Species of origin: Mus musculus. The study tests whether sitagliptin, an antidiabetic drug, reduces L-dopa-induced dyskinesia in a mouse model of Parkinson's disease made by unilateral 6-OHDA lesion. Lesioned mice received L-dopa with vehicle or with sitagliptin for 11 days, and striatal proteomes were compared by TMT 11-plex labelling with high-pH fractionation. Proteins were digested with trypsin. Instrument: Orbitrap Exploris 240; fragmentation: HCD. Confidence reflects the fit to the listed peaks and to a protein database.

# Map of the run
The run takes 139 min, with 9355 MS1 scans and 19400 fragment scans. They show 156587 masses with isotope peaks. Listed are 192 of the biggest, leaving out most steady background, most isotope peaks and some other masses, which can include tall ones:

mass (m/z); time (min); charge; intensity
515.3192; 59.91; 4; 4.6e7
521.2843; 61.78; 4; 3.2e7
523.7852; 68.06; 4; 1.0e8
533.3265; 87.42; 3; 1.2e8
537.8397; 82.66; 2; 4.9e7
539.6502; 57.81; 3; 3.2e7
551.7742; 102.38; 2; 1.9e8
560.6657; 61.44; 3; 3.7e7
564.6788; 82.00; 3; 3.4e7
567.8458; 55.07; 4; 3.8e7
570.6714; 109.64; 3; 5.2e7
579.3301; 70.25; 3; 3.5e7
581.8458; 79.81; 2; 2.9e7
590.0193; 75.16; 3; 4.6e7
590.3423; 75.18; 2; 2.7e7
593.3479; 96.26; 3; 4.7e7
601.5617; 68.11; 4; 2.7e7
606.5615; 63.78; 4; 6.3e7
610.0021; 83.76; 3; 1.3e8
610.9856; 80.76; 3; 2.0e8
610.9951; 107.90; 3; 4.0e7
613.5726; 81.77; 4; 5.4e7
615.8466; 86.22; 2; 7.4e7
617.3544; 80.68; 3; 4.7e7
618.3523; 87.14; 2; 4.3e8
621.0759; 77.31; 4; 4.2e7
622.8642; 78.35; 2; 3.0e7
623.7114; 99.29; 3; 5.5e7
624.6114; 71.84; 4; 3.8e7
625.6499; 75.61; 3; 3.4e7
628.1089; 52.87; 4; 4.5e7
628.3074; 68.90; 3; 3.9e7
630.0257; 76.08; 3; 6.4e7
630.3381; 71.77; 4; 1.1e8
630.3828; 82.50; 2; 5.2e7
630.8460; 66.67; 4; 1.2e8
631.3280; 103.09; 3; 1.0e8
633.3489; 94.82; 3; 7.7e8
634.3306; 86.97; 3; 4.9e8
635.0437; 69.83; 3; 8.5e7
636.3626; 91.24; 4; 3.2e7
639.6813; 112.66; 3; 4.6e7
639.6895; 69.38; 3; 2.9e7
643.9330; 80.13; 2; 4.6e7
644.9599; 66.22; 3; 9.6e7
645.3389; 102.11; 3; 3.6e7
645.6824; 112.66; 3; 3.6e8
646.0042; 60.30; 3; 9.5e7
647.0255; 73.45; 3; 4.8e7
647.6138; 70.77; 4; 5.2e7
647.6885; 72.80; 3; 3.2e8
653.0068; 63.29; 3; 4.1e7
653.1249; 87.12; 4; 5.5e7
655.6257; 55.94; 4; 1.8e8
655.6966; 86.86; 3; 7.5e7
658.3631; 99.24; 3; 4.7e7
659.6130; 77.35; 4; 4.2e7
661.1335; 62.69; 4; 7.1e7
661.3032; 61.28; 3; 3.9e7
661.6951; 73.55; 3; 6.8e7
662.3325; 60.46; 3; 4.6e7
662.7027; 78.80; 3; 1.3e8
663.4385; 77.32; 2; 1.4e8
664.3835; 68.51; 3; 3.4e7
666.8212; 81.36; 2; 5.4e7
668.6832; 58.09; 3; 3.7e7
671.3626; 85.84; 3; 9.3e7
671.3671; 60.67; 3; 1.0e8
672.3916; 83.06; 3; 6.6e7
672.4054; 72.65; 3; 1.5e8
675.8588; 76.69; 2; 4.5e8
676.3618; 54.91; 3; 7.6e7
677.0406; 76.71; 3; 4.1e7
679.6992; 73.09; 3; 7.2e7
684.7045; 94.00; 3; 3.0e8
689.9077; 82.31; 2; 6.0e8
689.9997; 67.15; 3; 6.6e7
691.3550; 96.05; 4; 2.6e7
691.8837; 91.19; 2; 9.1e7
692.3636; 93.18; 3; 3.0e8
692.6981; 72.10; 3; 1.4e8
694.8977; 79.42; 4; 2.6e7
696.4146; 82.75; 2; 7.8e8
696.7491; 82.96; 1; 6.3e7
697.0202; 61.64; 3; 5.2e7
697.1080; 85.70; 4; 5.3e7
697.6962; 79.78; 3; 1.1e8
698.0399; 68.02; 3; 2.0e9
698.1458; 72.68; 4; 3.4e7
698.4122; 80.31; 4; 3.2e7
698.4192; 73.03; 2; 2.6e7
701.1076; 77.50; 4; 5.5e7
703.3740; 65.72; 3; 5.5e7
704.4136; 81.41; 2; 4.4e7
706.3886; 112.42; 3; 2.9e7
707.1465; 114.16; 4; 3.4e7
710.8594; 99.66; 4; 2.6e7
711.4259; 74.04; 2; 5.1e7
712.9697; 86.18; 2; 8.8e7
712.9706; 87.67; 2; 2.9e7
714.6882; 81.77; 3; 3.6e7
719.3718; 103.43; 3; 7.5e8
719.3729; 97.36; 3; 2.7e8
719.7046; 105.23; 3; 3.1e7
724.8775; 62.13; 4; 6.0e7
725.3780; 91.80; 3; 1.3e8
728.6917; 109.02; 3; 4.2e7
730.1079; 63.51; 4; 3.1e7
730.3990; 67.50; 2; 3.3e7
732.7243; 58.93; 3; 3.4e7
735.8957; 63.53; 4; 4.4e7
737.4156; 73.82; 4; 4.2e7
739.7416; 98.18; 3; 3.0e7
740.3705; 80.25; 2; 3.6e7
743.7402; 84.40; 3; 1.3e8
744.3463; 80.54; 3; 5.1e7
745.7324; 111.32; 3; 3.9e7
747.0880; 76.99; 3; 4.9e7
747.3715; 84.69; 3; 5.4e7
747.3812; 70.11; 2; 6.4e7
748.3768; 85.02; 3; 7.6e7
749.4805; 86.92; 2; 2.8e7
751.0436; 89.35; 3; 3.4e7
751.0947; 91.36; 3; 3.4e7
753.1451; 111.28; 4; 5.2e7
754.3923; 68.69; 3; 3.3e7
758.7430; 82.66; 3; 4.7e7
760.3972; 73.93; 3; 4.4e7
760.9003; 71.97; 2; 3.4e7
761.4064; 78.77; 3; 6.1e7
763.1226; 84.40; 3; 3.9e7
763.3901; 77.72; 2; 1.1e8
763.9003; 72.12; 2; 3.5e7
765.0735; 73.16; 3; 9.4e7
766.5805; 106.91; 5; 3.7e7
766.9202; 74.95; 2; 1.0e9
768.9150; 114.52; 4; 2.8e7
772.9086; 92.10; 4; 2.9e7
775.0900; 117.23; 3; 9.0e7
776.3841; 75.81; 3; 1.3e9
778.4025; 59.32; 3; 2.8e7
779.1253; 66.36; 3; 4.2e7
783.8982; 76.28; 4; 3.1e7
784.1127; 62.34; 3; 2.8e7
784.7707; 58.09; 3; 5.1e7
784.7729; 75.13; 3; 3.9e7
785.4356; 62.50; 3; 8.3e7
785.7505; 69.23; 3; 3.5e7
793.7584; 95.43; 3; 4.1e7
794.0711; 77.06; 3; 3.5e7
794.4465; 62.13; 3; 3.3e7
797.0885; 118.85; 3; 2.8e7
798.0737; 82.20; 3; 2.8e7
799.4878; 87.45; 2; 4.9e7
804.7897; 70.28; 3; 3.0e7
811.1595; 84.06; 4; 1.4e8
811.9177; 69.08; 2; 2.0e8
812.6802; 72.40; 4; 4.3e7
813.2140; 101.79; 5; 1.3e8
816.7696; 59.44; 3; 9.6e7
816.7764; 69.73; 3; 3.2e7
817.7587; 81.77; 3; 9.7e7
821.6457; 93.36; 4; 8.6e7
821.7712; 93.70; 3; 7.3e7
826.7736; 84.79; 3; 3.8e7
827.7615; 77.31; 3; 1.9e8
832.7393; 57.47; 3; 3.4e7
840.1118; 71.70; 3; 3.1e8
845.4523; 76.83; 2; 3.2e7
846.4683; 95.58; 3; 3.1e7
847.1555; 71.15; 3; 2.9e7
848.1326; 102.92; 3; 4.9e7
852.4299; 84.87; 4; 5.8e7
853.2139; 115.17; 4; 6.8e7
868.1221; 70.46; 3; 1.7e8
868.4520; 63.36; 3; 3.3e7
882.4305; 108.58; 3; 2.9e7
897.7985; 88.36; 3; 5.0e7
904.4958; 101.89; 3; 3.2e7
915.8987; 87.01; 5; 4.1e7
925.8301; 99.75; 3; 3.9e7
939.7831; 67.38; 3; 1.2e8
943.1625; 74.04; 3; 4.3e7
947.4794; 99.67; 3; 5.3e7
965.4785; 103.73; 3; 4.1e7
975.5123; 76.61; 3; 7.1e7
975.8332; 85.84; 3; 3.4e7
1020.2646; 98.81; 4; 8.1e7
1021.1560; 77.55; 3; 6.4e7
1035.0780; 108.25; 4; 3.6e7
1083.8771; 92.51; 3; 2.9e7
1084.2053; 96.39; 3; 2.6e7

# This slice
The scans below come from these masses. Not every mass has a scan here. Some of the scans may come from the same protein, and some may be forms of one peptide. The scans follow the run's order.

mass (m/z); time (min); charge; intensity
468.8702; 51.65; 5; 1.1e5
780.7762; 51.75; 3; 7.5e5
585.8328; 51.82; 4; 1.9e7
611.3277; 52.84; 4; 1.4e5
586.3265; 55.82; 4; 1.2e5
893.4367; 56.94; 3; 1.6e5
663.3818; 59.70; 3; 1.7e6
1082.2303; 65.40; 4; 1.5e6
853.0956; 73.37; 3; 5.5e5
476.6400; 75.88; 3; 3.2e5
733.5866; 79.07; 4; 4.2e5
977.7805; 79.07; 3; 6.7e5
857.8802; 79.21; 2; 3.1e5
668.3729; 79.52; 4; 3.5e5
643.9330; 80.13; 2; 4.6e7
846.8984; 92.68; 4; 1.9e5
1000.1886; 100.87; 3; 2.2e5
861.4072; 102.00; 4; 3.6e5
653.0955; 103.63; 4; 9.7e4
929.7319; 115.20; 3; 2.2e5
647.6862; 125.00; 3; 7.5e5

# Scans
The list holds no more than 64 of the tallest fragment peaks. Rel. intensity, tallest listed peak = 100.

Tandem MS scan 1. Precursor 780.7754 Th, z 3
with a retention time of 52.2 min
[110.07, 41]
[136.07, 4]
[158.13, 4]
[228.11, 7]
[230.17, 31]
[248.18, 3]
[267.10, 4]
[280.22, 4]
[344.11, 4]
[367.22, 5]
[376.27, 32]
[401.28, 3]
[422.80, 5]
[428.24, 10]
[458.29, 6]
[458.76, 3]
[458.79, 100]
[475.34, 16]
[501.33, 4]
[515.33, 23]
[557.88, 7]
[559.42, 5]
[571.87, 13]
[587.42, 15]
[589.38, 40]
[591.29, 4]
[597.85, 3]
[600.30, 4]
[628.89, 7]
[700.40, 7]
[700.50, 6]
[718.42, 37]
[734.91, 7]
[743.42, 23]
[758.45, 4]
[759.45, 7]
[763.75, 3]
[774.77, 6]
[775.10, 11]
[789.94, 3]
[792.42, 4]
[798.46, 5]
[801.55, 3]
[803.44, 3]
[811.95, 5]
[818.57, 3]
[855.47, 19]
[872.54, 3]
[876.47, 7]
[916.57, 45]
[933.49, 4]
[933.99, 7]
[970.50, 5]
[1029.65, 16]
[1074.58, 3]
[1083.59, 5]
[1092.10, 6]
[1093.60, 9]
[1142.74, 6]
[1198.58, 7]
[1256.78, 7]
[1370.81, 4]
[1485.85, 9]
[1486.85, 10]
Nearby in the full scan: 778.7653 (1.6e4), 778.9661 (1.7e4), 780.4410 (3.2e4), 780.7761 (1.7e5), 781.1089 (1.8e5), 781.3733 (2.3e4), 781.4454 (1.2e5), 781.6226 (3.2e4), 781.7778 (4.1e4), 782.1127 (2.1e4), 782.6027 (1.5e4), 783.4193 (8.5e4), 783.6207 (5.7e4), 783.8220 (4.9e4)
What each peak is:
376.27	y1+
475.34	y2+
589.38	y3+
718.42	y4+
855.47	y5+
428.24	y5++
970.50	y6+
1198.58	y8+
587.42	b1+
700.50	b2+
801.55	b3+
401.28	b3++
916.57	b4+
458.79	b4++
1029.65	b5+
515.33	b5++
1142.74	b6+
571.87	b6++
1256.78	b7+
628.89	b7++
1370.81	b8+
1485.85	b9+
743.42	b9++
811.95	b10++
876.47	b11++
933.49	b12++
700.40	y4-H2O+
591.29	y8-NH3++
734.91	b9-NH3++
803.44	b10-NH3++
559.42	a1+
774.77	precursor-H2O+++
775.10	precursor-NH3+++
267.10	internal HE
344.11	internal NND
110.07	imm(H)
230.17	intact tag
933.99	b12++ M+1
1486.85	b9+ M+1
Rank 1: [+229.1629]-K[+229.1629]LTDIINNDHENVK[+229.1629]
Match confidence: 99%
Protein: Glycerol-3-phosphate dehydrogenase 1-like protein (Gpd1l, Q3ULJ0)

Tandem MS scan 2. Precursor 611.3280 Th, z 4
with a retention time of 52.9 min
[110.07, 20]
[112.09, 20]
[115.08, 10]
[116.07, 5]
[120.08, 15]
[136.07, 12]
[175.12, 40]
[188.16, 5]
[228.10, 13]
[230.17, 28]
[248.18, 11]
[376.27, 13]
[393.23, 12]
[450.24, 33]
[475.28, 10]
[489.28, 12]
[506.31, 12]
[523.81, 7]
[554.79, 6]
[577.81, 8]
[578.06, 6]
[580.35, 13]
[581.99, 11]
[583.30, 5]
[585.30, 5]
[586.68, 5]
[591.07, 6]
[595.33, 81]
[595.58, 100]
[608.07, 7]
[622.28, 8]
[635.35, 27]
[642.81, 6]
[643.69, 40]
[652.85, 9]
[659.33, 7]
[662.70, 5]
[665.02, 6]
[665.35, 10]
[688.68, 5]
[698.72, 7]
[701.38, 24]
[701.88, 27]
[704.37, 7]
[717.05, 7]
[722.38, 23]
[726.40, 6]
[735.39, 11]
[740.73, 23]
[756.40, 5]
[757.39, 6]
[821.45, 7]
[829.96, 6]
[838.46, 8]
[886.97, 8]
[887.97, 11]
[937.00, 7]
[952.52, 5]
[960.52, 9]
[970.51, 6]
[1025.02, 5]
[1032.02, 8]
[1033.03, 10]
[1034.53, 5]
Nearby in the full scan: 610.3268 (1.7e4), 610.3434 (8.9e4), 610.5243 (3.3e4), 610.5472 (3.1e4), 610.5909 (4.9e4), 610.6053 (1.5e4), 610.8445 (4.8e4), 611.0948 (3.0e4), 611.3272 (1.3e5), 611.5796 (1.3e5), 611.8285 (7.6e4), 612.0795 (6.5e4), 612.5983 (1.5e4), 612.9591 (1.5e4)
What each peak is:
175.12	y1+
450.24	y3+
622.28	y5+
554.79	y7++
393.23	b1+
506.31	b2+
635.35	b3+
722.38	b4+
821.45	b5+
489.28	b6++
665.02	b13+++
704.37	b4-H2O+
960.52	b6-NH3+
595.33	precursor-CH4SO++++
112.09	imm(R-NH3)
120.08	imm(F)
136.07	imm(Y)
230.17	intact tag
595.58	precursor-CH4SO++++ M+1
665.35	b13+++ M+1
Rank 1: [+229.1629]-YLESVRPLM[+15.9949]K[+229.1629]EGDFQR
Match confidence: 99%
Protein: Carnitine O-palmitoyltransferase 1, liver isoform (Cpt1a, P97742)

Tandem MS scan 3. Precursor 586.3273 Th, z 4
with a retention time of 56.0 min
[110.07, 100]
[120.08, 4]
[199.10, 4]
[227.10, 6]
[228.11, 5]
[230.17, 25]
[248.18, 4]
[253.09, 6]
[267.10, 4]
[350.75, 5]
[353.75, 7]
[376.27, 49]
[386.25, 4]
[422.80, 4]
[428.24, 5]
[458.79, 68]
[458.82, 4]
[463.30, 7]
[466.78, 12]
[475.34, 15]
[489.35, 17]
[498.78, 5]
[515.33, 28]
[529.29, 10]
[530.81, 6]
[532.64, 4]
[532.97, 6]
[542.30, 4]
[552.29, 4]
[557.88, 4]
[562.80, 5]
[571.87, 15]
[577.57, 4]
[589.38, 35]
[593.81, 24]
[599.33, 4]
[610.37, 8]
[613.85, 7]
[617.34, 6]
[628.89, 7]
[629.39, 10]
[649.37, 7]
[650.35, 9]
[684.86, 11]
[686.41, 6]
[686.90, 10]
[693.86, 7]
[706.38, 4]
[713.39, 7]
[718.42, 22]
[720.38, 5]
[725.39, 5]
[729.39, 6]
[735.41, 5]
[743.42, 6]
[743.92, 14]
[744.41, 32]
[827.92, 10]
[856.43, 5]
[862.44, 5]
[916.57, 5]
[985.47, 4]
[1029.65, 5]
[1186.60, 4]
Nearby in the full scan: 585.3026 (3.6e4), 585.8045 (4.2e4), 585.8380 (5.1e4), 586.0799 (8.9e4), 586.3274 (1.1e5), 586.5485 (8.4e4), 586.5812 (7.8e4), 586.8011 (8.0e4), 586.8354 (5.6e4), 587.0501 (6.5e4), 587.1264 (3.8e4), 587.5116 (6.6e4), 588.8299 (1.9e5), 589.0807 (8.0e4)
Compared with scan 1, the neutral mass is about 1.98 Da heavier. Recurring here: scan 1's b5+, b5++, b6++, y1+, y2+, y3+, y4+ and y5++. Moved by the same mass, divided by the ion's charge: that scan's b9++ to 744.41.
What each peak is:
376.27	y1+
475.34	y2+
589.38	y3+
718.42	y4+
428.24	y5++
350.75	b2++
916.57	b4+
458.79	b4++
1029.65	b5+
515.33	b5++
571.87	b6++
629.39	b7++
686.90	b8++
744.41	b9++
542.30	b10+++
735.41	b9-H2O++
253.09	internal DH
267.10	internal HE
110.07	imm(H)
230.17	intact tag
Rank 1: [+229.1629]-K[+229.1629]LTDIIN[+0.9840]N[+0.9840]DHENVK[+229.1629]
Match confidence: 75%
Other contenders: [+229.1629]-K[+229.1629]LTDIINN[+0.9840]DHENVK[+229.1629] as its M+1 isotope (10%); [+229.1629]-K[+229.1629]LTDIIN[+0.9840]NDHENVK[+229.1629] as its M+1 isotope (5%)
Protein: Glycerol-3-phosphate dehydrogenase 1-like protein (Gpd1l, Q3ULJ0)

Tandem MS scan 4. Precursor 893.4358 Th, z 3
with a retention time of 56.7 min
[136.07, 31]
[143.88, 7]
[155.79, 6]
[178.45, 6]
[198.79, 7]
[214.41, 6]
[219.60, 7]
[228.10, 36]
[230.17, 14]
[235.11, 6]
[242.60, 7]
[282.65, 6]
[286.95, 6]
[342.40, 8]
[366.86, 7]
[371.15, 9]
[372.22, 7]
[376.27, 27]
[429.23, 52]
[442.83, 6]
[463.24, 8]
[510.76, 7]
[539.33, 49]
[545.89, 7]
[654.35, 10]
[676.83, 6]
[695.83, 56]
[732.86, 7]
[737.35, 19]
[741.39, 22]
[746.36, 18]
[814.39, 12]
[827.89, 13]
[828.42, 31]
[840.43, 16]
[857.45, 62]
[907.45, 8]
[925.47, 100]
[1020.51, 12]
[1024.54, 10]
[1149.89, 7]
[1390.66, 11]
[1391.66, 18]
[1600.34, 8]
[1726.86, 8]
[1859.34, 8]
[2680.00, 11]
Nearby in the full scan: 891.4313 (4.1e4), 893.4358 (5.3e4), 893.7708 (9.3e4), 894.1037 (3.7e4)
What each peak is:
376.27	y1+
539.33	y2+
654.35	y3+
741.39	y4+
828.42	y5+
925.47	y6+
463.24	y6++
1024.54	y7+
857.45	b6+
429.23	b6++
1020.51	b7+
510.76	b7++
1390.66	b11+
695.83	b11++
746.36	b12++
827.89	b13++
907.45	y6-H2O+
840.43	b6-NH3+
737.35	b12-H2O++
371.15	internal PTGD
136.07	imm(Y)
230.17	intact tag
1391.66	b11+ M+1
Rank 1: [+229.1629]-REGGIDYPTGDTYVPSSDYK[+229.1629]
Match confidence: 99%
Protein: Cyclin-dependent kinase 13 (Cdk13, Q69ZA1)

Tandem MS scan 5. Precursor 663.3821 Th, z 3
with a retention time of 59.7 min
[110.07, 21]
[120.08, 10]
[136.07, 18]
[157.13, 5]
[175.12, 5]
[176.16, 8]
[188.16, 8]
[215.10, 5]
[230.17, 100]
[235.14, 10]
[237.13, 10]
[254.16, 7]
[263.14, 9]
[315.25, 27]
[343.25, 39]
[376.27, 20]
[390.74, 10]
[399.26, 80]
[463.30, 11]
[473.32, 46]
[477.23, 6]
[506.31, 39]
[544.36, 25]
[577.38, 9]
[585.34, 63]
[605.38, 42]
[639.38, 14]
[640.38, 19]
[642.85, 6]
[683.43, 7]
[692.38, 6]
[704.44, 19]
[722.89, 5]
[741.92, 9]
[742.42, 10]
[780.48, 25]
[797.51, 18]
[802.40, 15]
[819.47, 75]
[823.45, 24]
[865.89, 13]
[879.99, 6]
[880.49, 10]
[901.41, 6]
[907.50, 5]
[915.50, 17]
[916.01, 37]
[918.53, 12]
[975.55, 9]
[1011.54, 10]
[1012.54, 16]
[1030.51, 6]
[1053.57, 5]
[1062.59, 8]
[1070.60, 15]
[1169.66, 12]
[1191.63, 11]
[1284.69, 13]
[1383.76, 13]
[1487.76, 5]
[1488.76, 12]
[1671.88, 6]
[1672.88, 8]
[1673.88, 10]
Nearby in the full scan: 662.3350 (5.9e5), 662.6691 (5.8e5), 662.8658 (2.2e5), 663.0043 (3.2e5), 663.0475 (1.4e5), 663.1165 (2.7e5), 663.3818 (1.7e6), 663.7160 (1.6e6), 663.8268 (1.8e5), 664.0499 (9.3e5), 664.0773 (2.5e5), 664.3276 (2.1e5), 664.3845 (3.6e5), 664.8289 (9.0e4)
What each peak is:
376.27	y1+
473.32	y2+
544.36	y3+
797.51	y5+
399.26	y5++
1070.60	y8+
1169.66	y9+
585.34	y9++
1284.69	y10+
642.85	y10++
1383.76	y11+
692.38	y11++
741.92	y12++
823.45	y13++
343.25	b1+
506.31	b2+
605.38	b3+
704.44	b4+
819.47	b5+
918.53	b6+
975.55	b7+
1062.59	b8+
1191.63	b9+
722.89	b11++
683.43	y4-NH3+
780.48	y5-NH3+
390.74	y5-NH3++
1053.57	y8-NH3+
315.25	a1+
577.38	a3+
215.10	internal VD
235.14	internal YV-CO
254.16	internal PR
263.14	internal YV
477.23	internal YVVD
136.07	imm(Y)
230.17	intact tag
742.42	y12++ M+1
Rank 1: [+229.1629]-IYVVDVGSEPRAPK[+229.1629]
Match confidence: 99%
Protein: Selenium-binding protein 2 (Selenbp2, Q63836) (or a close relative)

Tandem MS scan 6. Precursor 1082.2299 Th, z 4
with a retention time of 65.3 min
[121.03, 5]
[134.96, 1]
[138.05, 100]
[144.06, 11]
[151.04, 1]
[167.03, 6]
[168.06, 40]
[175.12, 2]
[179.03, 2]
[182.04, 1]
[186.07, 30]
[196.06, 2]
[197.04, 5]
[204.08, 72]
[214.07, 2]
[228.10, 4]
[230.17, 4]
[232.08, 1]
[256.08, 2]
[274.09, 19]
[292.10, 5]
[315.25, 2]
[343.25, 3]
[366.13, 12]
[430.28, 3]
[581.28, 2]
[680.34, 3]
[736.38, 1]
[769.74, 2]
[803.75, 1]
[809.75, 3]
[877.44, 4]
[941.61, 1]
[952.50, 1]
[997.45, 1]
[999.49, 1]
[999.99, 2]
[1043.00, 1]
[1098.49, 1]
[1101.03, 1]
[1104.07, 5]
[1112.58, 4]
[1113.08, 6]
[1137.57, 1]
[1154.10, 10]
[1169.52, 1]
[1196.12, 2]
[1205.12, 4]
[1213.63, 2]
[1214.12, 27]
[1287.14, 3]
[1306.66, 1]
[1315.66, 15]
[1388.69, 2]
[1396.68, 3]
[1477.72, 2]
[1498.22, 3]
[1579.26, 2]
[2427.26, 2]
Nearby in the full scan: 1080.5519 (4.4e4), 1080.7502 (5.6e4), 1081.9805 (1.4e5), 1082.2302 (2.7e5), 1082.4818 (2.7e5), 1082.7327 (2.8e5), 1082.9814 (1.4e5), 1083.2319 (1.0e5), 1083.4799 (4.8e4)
What each peak is:
175.12	y1+
581.28	y4+
680.34	y5+
997.45	y8+
1098.49	y9+
1169.52	y10+
343.25	b1+
430.28	b2+
941.61	b5+
315.25	a1+
138.05	ox HexNAc fragment
144.06	ox HexNAc fragment
168.06	ox HexNAc-2H2O
186.07	ox HexNAc-H2O
204.08	ox HexNAc
366.13	ox HexHexNAc
809.75	Y1+++
1112.58	Y0++
1214.12	Y1++
1315.66	Y2++
1388.69	Y2+Fuc++
1396.68	Y3++
1477.72	Y4++
2427.26	Y1+
230.17	intact tag
1113.08	Y0++ M+1
Rank 1: [+229.1629]-ISPGK[+229.1629]NATGMEVGWYR, glycosylated (about 2102 Da of glycan, composition uncertain)
Match confidence: 90%
Protein: Myelin-oligodendrocyte glycoprotein (Mog, Q61885)

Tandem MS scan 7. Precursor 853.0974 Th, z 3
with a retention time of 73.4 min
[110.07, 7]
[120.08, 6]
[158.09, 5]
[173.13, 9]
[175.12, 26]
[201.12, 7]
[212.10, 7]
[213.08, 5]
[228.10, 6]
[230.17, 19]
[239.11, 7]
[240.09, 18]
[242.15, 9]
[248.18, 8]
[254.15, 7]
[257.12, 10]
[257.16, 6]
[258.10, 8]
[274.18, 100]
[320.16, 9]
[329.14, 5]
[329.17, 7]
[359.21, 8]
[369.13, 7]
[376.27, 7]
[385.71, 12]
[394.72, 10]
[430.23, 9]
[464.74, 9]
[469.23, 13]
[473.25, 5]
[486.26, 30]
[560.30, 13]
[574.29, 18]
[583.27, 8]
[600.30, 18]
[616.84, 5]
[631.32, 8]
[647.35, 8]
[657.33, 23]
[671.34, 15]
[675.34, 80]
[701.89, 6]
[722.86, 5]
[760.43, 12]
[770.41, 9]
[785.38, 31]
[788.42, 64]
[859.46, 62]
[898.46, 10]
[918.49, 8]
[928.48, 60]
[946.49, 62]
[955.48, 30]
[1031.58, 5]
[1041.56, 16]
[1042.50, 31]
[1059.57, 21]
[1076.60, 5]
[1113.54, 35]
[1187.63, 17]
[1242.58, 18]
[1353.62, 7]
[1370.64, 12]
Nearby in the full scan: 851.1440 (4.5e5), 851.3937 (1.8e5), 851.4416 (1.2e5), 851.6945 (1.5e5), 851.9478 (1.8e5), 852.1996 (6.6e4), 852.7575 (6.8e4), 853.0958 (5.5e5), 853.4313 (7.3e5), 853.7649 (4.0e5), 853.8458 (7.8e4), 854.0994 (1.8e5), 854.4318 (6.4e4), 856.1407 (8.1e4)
What each peak is:
175.12	y1+
274.18	y2+
486.26	y4+
600.30	y5+
671.34	y6+
785.38	y7+
898.46	y8+
955.48	y9+
1042.50	y10+
1113.54	y11+
1242.58	y12+
1370.64	y13+
359.21	b1+
473.25	b3+
574.29	b4+
675.34	b5+
788.42	b6+
859.46	b7+
946.49	b8+
1059.57	b9+
1187.63	b10+
158.09	y1-NH3+
257.16	y2-NH3+
469.23	y4-NH3+
583.27	y5-NH3+
1353.62	y13-NH3+
657.33	b5-H2O+
770.41	b6-H2O+
928.48	b8-H2O+
1041.56	b9-H2O+
647.35	a5+
760.43	a6+
918.49	a8+
1031.58	a9+
173.13	internal SL-CO
201.12	internal SL
212.10	internal NP
213.08	internal PD
240.09	internal QE-H2O
242.15	internal LQ
257.12	internal QQ
258.10	internal QE
329.14	internal QEA
230.17	intact tag
Rank 1: [+229.1629]-EGGTTLASLQQEASGLNANPDVR
Match confidence: 99%
Protein: Uncharacterized protein KIAA1755 homolog (Q8BWG4)

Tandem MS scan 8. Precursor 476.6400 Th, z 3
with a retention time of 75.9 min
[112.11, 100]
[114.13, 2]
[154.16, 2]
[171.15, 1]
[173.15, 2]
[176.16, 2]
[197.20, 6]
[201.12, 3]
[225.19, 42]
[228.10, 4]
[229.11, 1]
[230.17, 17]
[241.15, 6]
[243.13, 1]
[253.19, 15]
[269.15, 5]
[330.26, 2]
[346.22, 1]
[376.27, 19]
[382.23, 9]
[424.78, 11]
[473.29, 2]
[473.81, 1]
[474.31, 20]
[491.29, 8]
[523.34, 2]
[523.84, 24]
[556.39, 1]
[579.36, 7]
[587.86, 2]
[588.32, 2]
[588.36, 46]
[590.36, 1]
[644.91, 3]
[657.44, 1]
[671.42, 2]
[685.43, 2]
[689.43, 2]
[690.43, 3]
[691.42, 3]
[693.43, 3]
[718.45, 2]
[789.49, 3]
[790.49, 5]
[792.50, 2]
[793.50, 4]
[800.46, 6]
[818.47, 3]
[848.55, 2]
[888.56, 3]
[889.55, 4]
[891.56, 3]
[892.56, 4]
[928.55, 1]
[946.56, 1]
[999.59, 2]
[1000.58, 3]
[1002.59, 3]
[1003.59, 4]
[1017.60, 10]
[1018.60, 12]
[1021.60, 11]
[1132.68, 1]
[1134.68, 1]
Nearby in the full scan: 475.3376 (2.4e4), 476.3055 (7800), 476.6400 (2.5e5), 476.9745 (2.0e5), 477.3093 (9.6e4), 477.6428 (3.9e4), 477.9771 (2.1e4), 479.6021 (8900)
What each peak is: no ion series assigned
Rank 1: unidentified

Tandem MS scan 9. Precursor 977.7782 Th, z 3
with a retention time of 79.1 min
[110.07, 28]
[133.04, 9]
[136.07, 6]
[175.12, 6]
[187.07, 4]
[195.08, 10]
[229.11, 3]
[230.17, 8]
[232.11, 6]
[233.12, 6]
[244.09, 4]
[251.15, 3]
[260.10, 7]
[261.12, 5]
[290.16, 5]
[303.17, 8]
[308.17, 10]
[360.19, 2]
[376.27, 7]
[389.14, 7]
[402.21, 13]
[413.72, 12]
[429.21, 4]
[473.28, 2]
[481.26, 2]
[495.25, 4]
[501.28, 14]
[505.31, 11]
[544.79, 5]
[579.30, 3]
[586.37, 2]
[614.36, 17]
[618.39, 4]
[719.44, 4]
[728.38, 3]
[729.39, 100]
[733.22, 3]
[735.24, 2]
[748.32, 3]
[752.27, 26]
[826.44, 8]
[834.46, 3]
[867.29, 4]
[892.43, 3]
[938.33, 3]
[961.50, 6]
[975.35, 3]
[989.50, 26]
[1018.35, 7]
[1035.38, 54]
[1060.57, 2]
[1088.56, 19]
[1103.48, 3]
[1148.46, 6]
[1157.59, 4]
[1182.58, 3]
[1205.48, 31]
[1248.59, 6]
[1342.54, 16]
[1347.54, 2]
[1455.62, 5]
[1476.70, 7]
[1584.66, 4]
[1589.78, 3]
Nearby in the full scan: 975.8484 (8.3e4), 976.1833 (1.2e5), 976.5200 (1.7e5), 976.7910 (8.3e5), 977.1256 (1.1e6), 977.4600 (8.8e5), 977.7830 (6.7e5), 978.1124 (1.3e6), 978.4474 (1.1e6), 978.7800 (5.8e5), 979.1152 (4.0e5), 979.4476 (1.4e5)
What each peak is:
175.12	y1+
303.17	y2+
752.27	y5+
867.29	y6+
938.33	y7+
1035.38	y8+
1148.46	y9+
1205.48	y10+
1342.54	y11+
1455.62	y12+
1584.66	y13+
402.21	b2+
501.28	b3+
614.36	b4+
729.39	b5+
826.44	b6+
989.50	b7+
1088.56	b8+
1248.59	b9+
1476.70	b11+
1589.78	b12+
892.43	b14++
735.24	y5-NH3+
1018.35	y8-NH3+
473.28	a3+
586.37	a4+
961.50	a7+
1060.57	a8+
187.07	internal AD
195.08	internal HG
229.11	internal ID
232.11	internal VC[+57.0215]-CO
233.12	internal PY-CO
251.15	internal IH
260.10	internal VC[+57.0215]
261.12	internal PY
308.17	internal IHG
360.19	internal PYV
389.14	internal C[+57.0215]VE
733.22	internal PADC[+57.0215]C[+57.0215]E
748.32	internal PYVC[+57.0215]VE
110.07	imm(H)
133.04	imm(C(cam))
136.07	imm(Y)
230.17	intact tag
Rank 1: [+229.1629]-GDVIDPYVC[+57.0215]VEIHGIPADC[+57.0215]C[+57.0215]EQR
Match confidence: 99%
Protein: Inactive phospholipase C-like protein 1 (Plcl1, Q3USB7)

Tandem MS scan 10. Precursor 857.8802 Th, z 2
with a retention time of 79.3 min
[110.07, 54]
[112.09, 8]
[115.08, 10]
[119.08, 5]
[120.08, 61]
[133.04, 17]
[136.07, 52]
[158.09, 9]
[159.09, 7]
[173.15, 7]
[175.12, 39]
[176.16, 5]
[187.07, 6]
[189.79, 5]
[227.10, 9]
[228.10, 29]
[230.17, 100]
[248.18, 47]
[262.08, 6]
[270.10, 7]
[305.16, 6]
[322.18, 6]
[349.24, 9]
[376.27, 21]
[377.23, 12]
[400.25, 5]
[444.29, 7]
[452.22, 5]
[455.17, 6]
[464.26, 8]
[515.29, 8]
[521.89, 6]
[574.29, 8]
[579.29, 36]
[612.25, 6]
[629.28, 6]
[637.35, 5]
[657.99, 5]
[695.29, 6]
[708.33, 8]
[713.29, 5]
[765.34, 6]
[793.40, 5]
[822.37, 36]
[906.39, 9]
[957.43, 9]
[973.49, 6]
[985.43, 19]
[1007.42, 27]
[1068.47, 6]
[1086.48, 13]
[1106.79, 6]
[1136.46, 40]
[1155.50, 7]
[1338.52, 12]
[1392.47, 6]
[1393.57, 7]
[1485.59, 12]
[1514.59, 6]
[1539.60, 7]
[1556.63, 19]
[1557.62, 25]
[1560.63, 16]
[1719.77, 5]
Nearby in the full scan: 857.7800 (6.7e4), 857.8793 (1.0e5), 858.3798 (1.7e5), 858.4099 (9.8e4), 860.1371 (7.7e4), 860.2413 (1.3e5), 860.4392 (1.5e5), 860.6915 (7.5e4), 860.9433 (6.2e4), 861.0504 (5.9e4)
What each peak is:
175.12	y1+
322.18	y2+
629.28	y4+
1007.42	y8+
1136.46	y9+
1338.52	y11+
377.23	b1+
464.26	b2+
579.29	b3+
708.33	b4+
765.34	b5+
822.37	b6+
985.43	b7+
1086.48	b8+
1393.57	b10+
158.09	y1-NH3+
305.16	y2-NH3+
452.22	y3-NH3+
612.25	y4-NH3+
713.29	y5-NH3+
1068.47	b8-H2O+
349.24	a1+
957.43	a7+
187.07	internal EG
262.08	internal TC[+57.0215]
455.17	internal C[+57.0215]FF
112.09	imm(R-NH3)
120.08	imm(F)
133.04	imm(C(cam))
136.07	imm(Y)
230.17	intact tag
Rank 1: [+229.1629]-FSDEGGYTC[+57.0215]FFR
Match confidence: 99%
Protein: Myelin-oligodendrocyte glycoprotein (Mog, Q61885)

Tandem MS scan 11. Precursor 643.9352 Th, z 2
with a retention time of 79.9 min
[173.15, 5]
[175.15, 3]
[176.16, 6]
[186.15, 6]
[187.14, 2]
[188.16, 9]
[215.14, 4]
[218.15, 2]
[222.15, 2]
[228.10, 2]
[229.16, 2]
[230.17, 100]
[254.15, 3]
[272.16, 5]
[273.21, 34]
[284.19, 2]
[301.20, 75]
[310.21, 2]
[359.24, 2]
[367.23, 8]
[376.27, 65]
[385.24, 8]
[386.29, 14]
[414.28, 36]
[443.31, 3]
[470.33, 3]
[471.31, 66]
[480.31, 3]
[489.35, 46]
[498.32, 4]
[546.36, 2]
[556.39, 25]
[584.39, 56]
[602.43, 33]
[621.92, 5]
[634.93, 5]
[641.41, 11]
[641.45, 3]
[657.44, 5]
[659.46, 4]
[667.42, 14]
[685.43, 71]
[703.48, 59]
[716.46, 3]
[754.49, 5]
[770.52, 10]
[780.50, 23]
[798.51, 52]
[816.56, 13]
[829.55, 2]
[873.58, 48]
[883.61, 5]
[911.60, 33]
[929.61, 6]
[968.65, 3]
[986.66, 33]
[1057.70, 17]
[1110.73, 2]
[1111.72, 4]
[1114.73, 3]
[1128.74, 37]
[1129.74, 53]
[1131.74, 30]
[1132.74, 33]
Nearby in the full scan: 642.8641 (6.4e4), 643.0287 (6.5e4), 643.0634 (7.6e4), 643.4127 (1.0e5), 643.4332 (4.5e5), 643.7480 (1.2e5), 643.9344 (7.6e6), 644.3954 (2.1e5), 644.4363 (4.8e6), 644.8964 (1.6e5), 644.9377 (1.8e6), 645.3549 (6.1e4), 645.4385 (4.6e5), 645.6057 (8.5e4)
What each peak is:
376.27	y1+
489.35	y2+
602.43	y3+
703.48	y4+
816.56	y5+
873.58	y6+
986.66	y7+
301.20	b1+
414.28	b2+
471.31	b3+
584.39	b4+
685.43	b5+
798.51	b6+
911.60	b7+
359.24	y1-NH3+
968.65	y7-H2O+
667.42	b5-H2O+
780.50	b6-H2O+
273.21	a1+
386.29	a2+
443.31	a3+
556.39	a4+
657.44	a5+
770.52	a6+
883.61	a7+
634.93	precursor-H2O++
187.14	internal IT-CO
215.14	internal IT
254.15	internal GIT-H2O
272.16	internal GIT
284.19	internal LGI
385.24	internal LGIT
230.17	intact tag
Rank 1: [+229.1629]-ALGITLIK[+229.1629]
Match confidence: 99%
Protein: Glycerol-3-phosphate dehydrogenase 1-like protein (Gpd1l, Q3ULJ0)

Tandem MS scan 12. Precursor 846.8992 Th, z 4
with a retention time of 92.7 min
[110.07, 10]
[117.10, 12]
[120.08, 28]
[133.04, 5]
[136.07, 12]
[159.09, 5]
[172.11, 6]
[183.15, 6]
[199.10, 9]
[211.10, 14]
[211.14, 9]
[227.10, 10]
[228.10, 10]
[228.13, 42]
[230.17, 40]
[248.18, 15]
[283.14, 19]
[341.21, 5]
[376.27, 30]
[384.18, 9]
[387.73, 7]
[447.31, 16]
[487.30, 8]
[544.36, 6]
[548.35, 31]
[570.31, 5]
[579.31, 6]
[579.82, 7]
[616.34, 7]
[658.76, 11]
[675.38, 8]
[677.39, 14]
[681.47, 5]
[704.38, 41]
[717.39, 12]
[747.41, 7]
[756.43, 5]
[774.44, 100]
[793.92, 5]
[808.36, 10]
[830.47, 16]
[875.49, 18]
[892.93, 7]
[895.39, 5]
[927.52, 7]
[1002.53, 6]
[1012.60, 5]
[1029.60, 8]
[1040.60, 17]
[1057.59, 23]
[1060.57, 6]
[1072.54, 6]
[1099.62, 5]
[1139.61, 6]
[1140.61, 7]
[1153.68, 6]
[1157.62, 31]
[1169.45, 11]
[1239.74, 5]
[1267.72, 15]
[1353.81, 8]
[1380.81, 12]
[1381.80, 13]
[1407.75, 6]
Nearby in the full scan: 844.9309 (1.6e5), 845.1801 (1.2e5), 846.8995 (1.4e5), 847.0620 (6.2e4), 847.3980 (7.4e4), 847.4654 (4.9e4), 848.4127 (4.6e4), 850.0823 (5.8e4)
What each peak is:
376.27	y1+
1407.75	y10+
704.38	y10++
892.93	y13++
808.36	b5+
895.39	b6+
1169.45	b8+
120.08	imm(F)
133.04	imm(C(cam))
230.17	intact tag
Rank 1: [+229.1629]-SC[+57.0215]TTESC[+57.0215]NFVLAMMDPTTTAEQRFK[+229.1629] as its M+1 isotope
Match confidence: 90%
Protein: Carnitine O-palmitoyltransferase 1, liver isoform (Cpt1a, P97742)

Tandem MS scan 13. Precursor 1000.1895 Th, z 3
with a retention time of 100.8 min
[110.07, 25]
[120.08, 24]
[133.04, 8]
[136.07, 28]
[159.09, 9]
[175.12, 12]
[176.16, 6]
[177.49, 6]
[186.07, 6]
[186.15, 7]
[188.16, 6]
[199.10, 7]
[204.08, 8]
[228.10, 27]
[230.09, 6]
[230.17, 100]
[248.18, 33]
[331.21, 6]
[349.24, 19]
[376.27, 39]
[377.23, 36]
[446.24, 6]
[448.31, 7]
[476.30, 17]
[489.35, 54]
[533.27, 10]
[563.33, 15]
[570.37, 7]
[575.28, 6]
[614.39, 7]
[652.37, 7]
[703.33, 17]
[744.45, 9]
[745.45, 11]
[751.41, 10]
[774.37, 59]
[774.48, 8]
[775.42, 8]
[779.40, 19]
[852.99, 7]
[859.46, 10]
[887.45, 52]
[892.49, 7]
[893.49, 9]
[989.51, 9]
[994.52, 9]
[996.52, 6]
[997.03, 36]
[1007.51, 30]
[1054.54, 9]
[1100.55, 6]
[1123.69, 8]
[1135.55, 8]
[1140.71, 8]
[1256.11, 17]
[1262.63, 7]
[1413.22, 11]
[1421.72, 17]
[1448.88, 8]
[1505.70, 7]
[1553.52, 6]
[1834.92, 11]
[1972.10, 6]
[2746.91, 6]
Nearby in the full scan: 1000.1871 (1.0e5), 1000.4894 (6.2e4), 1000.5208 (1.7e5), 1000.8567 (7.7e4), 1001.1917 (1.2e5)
What each peak is:
376.27	y1+
489.35	y2+
774.48	y5+
1140.71	y8+
744.45	y11++
377.23	b1+
476.30	b2+
563.33	b3+
779.40	b5+
892.49	b6+
1007.51	b7+
1123.69	y8-NH3+
349.24	a1+
448.31	a2+
751.41	a5+
994.52	precursor-NH3+++
652.37	internal PLRAVD
120.08	imm(F)
133.04	imm(C(cam))
136.07	imm(Y)
230.17	intact tag
Rank 1: [+229.1629]-FVSSELDGAC[+57.0215]SEYLAPLRAVDLK[+229.1629]
Match confidence: 99%
Protein: Atrial natriuretic peptide receptor 2 (Npr2, Q6VVW5)

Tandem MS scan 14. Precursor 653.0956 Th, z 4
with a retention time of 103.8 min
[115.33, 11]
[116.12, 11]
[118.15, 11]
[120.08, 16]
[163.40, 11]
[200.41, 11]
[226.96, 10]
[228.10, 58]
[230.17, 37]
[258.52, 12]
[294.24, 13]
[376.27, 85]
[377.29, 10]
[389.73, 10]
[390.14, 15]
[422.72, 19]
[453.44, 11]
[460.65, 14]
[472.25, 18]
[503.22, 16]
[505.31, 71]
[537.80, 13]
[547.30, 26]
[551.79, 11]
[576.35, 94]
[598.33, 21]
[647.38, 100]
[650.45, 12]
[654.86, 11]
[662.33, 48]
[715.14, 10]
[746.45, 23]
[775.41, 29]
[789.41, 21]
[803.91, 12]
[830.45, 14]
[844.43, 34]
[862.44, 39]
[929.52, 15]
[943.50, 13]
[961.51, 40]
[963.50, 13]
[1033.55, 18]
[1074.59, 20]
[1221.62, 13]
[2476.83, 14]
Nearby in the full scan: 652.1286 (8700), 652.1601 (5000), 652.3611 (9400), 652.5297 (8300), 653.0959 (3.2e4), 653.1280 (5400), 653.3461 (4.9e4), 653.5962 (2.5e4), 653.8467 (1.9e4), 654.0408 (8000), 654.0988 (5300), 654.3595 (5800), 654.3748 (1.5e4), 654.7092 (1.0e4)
What each peak is:
376.27	y1+
505.31	y2+
576.35	y3+
647.38	y4+
746.45	y5+
1033.55	y8+
547.30	b3+
662.33	b4+
775.41	b5+
862.44	b6+
961.51	b7+
1074.59	b8+
1221.62	b9+
598.33	b4-CH4SO+
844.43	b6-H2O+
943.50	b7-H2O+
390.14	internal M[+15.9949]GAN
230.17	intact tag
Rank 1: [+229.1629]-M[+15.9949]GIDISVLM[+15.9949]GANIASEVAAEK[+229.1629]
Match confidence: 99%
Protein: Glycerol-3-phosphate dehydrogenase 1-like protein (Gpd1l, Q3ULJ0)

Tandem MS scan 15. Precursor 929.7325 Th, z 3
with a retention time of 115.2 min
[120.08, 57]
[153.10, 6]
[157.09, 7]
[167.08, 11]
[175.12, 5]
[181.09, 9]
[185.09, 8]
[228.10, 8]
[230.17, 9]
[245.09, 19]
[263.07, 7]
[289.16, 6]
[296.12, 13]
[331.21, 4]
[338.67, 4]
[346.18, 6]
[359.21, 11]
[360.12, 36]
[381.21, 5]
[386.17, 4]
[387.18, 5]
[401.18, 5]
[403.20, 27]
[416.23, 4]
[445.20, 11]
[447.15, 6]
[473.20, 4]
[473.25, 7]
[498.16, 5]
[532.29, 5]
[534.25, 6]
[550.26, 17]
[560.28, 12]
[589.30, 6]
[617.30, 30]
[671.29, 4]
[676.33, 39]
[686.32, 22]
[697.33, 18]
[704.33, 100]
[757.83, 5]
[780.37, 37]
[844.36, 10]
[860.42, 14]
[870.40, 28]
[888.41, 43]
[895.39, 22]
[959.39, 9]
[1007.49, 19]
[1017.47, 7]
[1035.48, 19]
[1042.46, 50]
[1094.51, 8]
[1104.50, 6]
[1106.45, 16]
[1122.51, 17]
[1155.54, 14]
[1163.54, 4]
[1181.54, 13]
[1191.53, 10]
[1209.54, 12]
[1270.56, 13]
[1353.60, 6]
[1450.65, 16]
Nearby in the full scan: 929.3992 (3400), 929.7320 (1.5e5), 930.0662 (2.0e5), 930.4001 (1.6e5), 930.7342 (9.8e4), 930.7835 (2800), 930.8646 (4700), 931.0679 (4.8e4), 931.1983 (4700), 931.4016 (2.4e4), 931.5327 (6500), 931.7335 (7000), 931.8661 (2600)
What each peak is:
175.12	y1+
289.16	y3+
346.18	y4+
403.20	y5+
550.26	y6+
697.33	y7+
844.36	y8+
959.39	y9+
1106.45	y10+
359.21	b1+
416.23	b2+
473.25	b3+
560.28	b4+
617.30	b5+
704.33	b6+
888.41	b8+
1035.48	b9+
1122.51	b10+
1209.54	b11+
386.17	y5-NH3+
780.37	y8-CH4SO+
895.39	y9-CH4SO+
1042.46	y10-CH4SO+
1155.54	y11-CH4SO+
1270.56	y12-CH4SO+
686.32	b6-H2O+
870.40	b8-H2O+
1017.47	b9-H2O+
1104.50	b10-H2O+
1191.53	b11-H2O+
331.21	a1+
532.29	a4+
589.30	a5+
676.33	a6+
860.42	a8+
1007.49	a9+
1094.51	a10+
1181.54	a11+
157.09	internal SP-CO
167.08	internal SP-H2O
185.09	internal SP
245.09	internal PM[+15.9949]
263.07	internal M[+15.9949]D
360.12	internal PM[+15.9949]D
447.15	internal SPM[+15.9949]D
473.20	internal PM[+15.9949]DI
120.08	imm(F)
230.17	intact tag
Rank 1: [+229.1629]-EGGSGSPSFSSPM[+15.9949]DIFDM[+15.9949]FFGGGGR
Match confidence: 99%
Protein: DnaJ homolog subfamily A member 4 (Dnaja4, Q9JMC3)

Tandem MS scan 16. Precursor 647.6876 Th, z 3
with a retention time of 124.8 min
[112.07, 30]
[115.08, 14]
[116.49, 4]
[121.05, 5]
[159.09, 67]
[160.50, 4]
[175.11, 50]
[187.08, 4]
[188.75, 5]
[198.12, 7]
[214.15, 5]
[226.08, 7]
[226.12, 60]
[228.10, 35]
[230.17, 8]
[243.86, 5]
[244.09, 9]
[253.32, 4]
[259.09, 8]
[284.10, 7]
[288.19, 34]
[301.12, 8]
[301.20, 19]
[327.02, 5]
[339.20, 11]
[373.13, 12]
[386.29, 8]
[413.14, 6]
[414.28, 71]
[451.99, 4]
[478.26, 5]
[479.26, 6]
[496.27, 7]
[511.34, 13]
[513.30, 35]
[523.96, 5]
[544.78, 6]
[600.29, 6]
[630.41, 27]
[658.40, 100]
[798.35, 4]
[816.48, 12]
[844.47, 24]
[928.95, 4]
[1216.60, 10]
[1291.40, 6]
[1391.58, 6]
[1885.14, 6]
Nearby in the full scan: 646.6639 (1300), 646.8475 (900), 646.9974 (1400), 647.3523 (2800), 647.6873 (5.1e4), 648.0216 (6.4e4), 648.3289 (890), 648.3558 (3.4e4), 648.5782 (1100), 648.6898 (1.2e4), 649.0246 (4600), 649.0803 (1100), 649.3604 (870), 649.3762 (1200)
What each peak is: no ion series assigned
Rank 1: unknown

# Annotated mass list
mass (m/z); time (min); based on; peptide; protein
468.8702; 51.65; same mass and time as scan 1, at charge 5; [+229.1629]-K[+229.1629]LTDIINNDHENVK[+229.1629]; Gpd1l
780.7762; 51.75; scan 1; [+229.1629]-K[+229.1629]LTDIINNDHENVK[+229.1629]; Gpd1l
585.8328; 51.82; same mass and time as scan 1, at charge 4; [+229.1629]-K[+229.1629]LTDIINNDHENVK[+229.1629]; Gpd1l
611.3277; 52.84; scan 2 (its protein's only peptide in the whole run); [+229.1629]-YLESVRPLM[+15.9949]K[+229.1629]EGDFQR; Cpt1a (rests on one peptide)
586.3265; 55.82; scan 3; [+229.1629]-K[+229.1629]LTDIIN[+0.9840]N[+0.9840]DHENVK[+229.1629] (uncertain); Gpd1l
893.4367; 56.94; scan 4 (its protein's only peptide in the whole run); [+229.1629]-REGGIDYPTGDTYVPSSDYK[+229.1629]; Cdk13 (rests on one peptide)
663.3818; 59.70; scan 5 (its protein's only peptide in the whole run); [+229.1629]-IYVVDVGSEPRAPK[+229.1629]; Selenbp2 (or a close relative) (rests on one peptide)
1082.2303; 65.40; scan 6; [+229.1629]-ISPGK[+229.1629]NATGMEVGWYR, glycosylated (about 2102 Da of glycan, composition uncertain); Mog
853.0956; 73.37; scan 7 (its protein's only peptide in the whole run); [+229.1629]-EGGTTLASLQQEASGLNANPDVR; Uncharacterized protein KIAA1755 homolog (Q8BWG4) (rests on one peptide)
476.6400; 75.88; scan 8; unassigned; -
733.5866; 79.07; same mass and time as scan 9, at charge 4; [+229.1629]-GDVIDPYVC[+57.0215]VEIHGIPADC[+57.0215]C[+57.0215]EQR; Plcl1
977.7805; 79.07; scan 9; [+229.1629]-GDVIDPYVC[+57.0215]VEIHGIPADC[+57.0215]C[+57.0215]EQR; Plcl1
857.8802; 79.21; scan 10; [+229.1629]-FSDEGGYTC[+57.0215]FFR; Mog
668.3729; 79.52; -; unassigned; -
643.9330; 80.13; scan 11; [+229.1629]-ALGITLIK[+229.1629]; Gpd1l
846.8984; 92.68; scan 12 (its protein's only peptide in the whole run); [+229.1629]-SC[+57.0215]TTESC[+57.0215]NFVLAMMDPTTTAEQRFK[+229.1629] as its M+1 isotope; Cpt1a (rests on one peptide)
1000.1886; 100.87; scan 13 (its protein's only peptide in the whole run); [+229.1629]-FVSSELDGAC[+57.0215]SEYLAPLRAVDLK[+229.1629]; Npr2 (rests on one peptide)
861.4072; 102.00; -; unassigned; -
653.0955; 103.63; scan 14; [+229.1629]-M[+15.9949]GIDISVLM[+15.9949]GANIASEVAAEK[+229.1629]; Gpd1l
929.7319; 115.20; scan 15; [+229.1629]-EGGSGSPSFSSPM[+15.9949]DIFDM[+15.9949]FFGGGGR; Dnaja4
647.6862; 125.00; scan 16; unassigned; -

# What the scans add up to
- Scans 1, 3, 11 and 14: 3 peptides of Glycerol-3-phosphate dehydrogenase 1-like protein (Gpd1l, Q3ULJ0). These scans cover residues 51-64, 115-122 and 142-162 of its 351 residues.
- Scans 2 and 12: 2 peptides of Carnitine O-palmitoyltransferase 1, liver isoform (Cpt1a, P97742). These scans cover residues 186-201 and 607-631 of its 773 residues.
- Scans 6 and 10: 2 peptides of Myelin-oligodendrocyte glycoprotein (Mog, Q61885). These scans cover residues 54-69 and 118-129 of its 246 residues.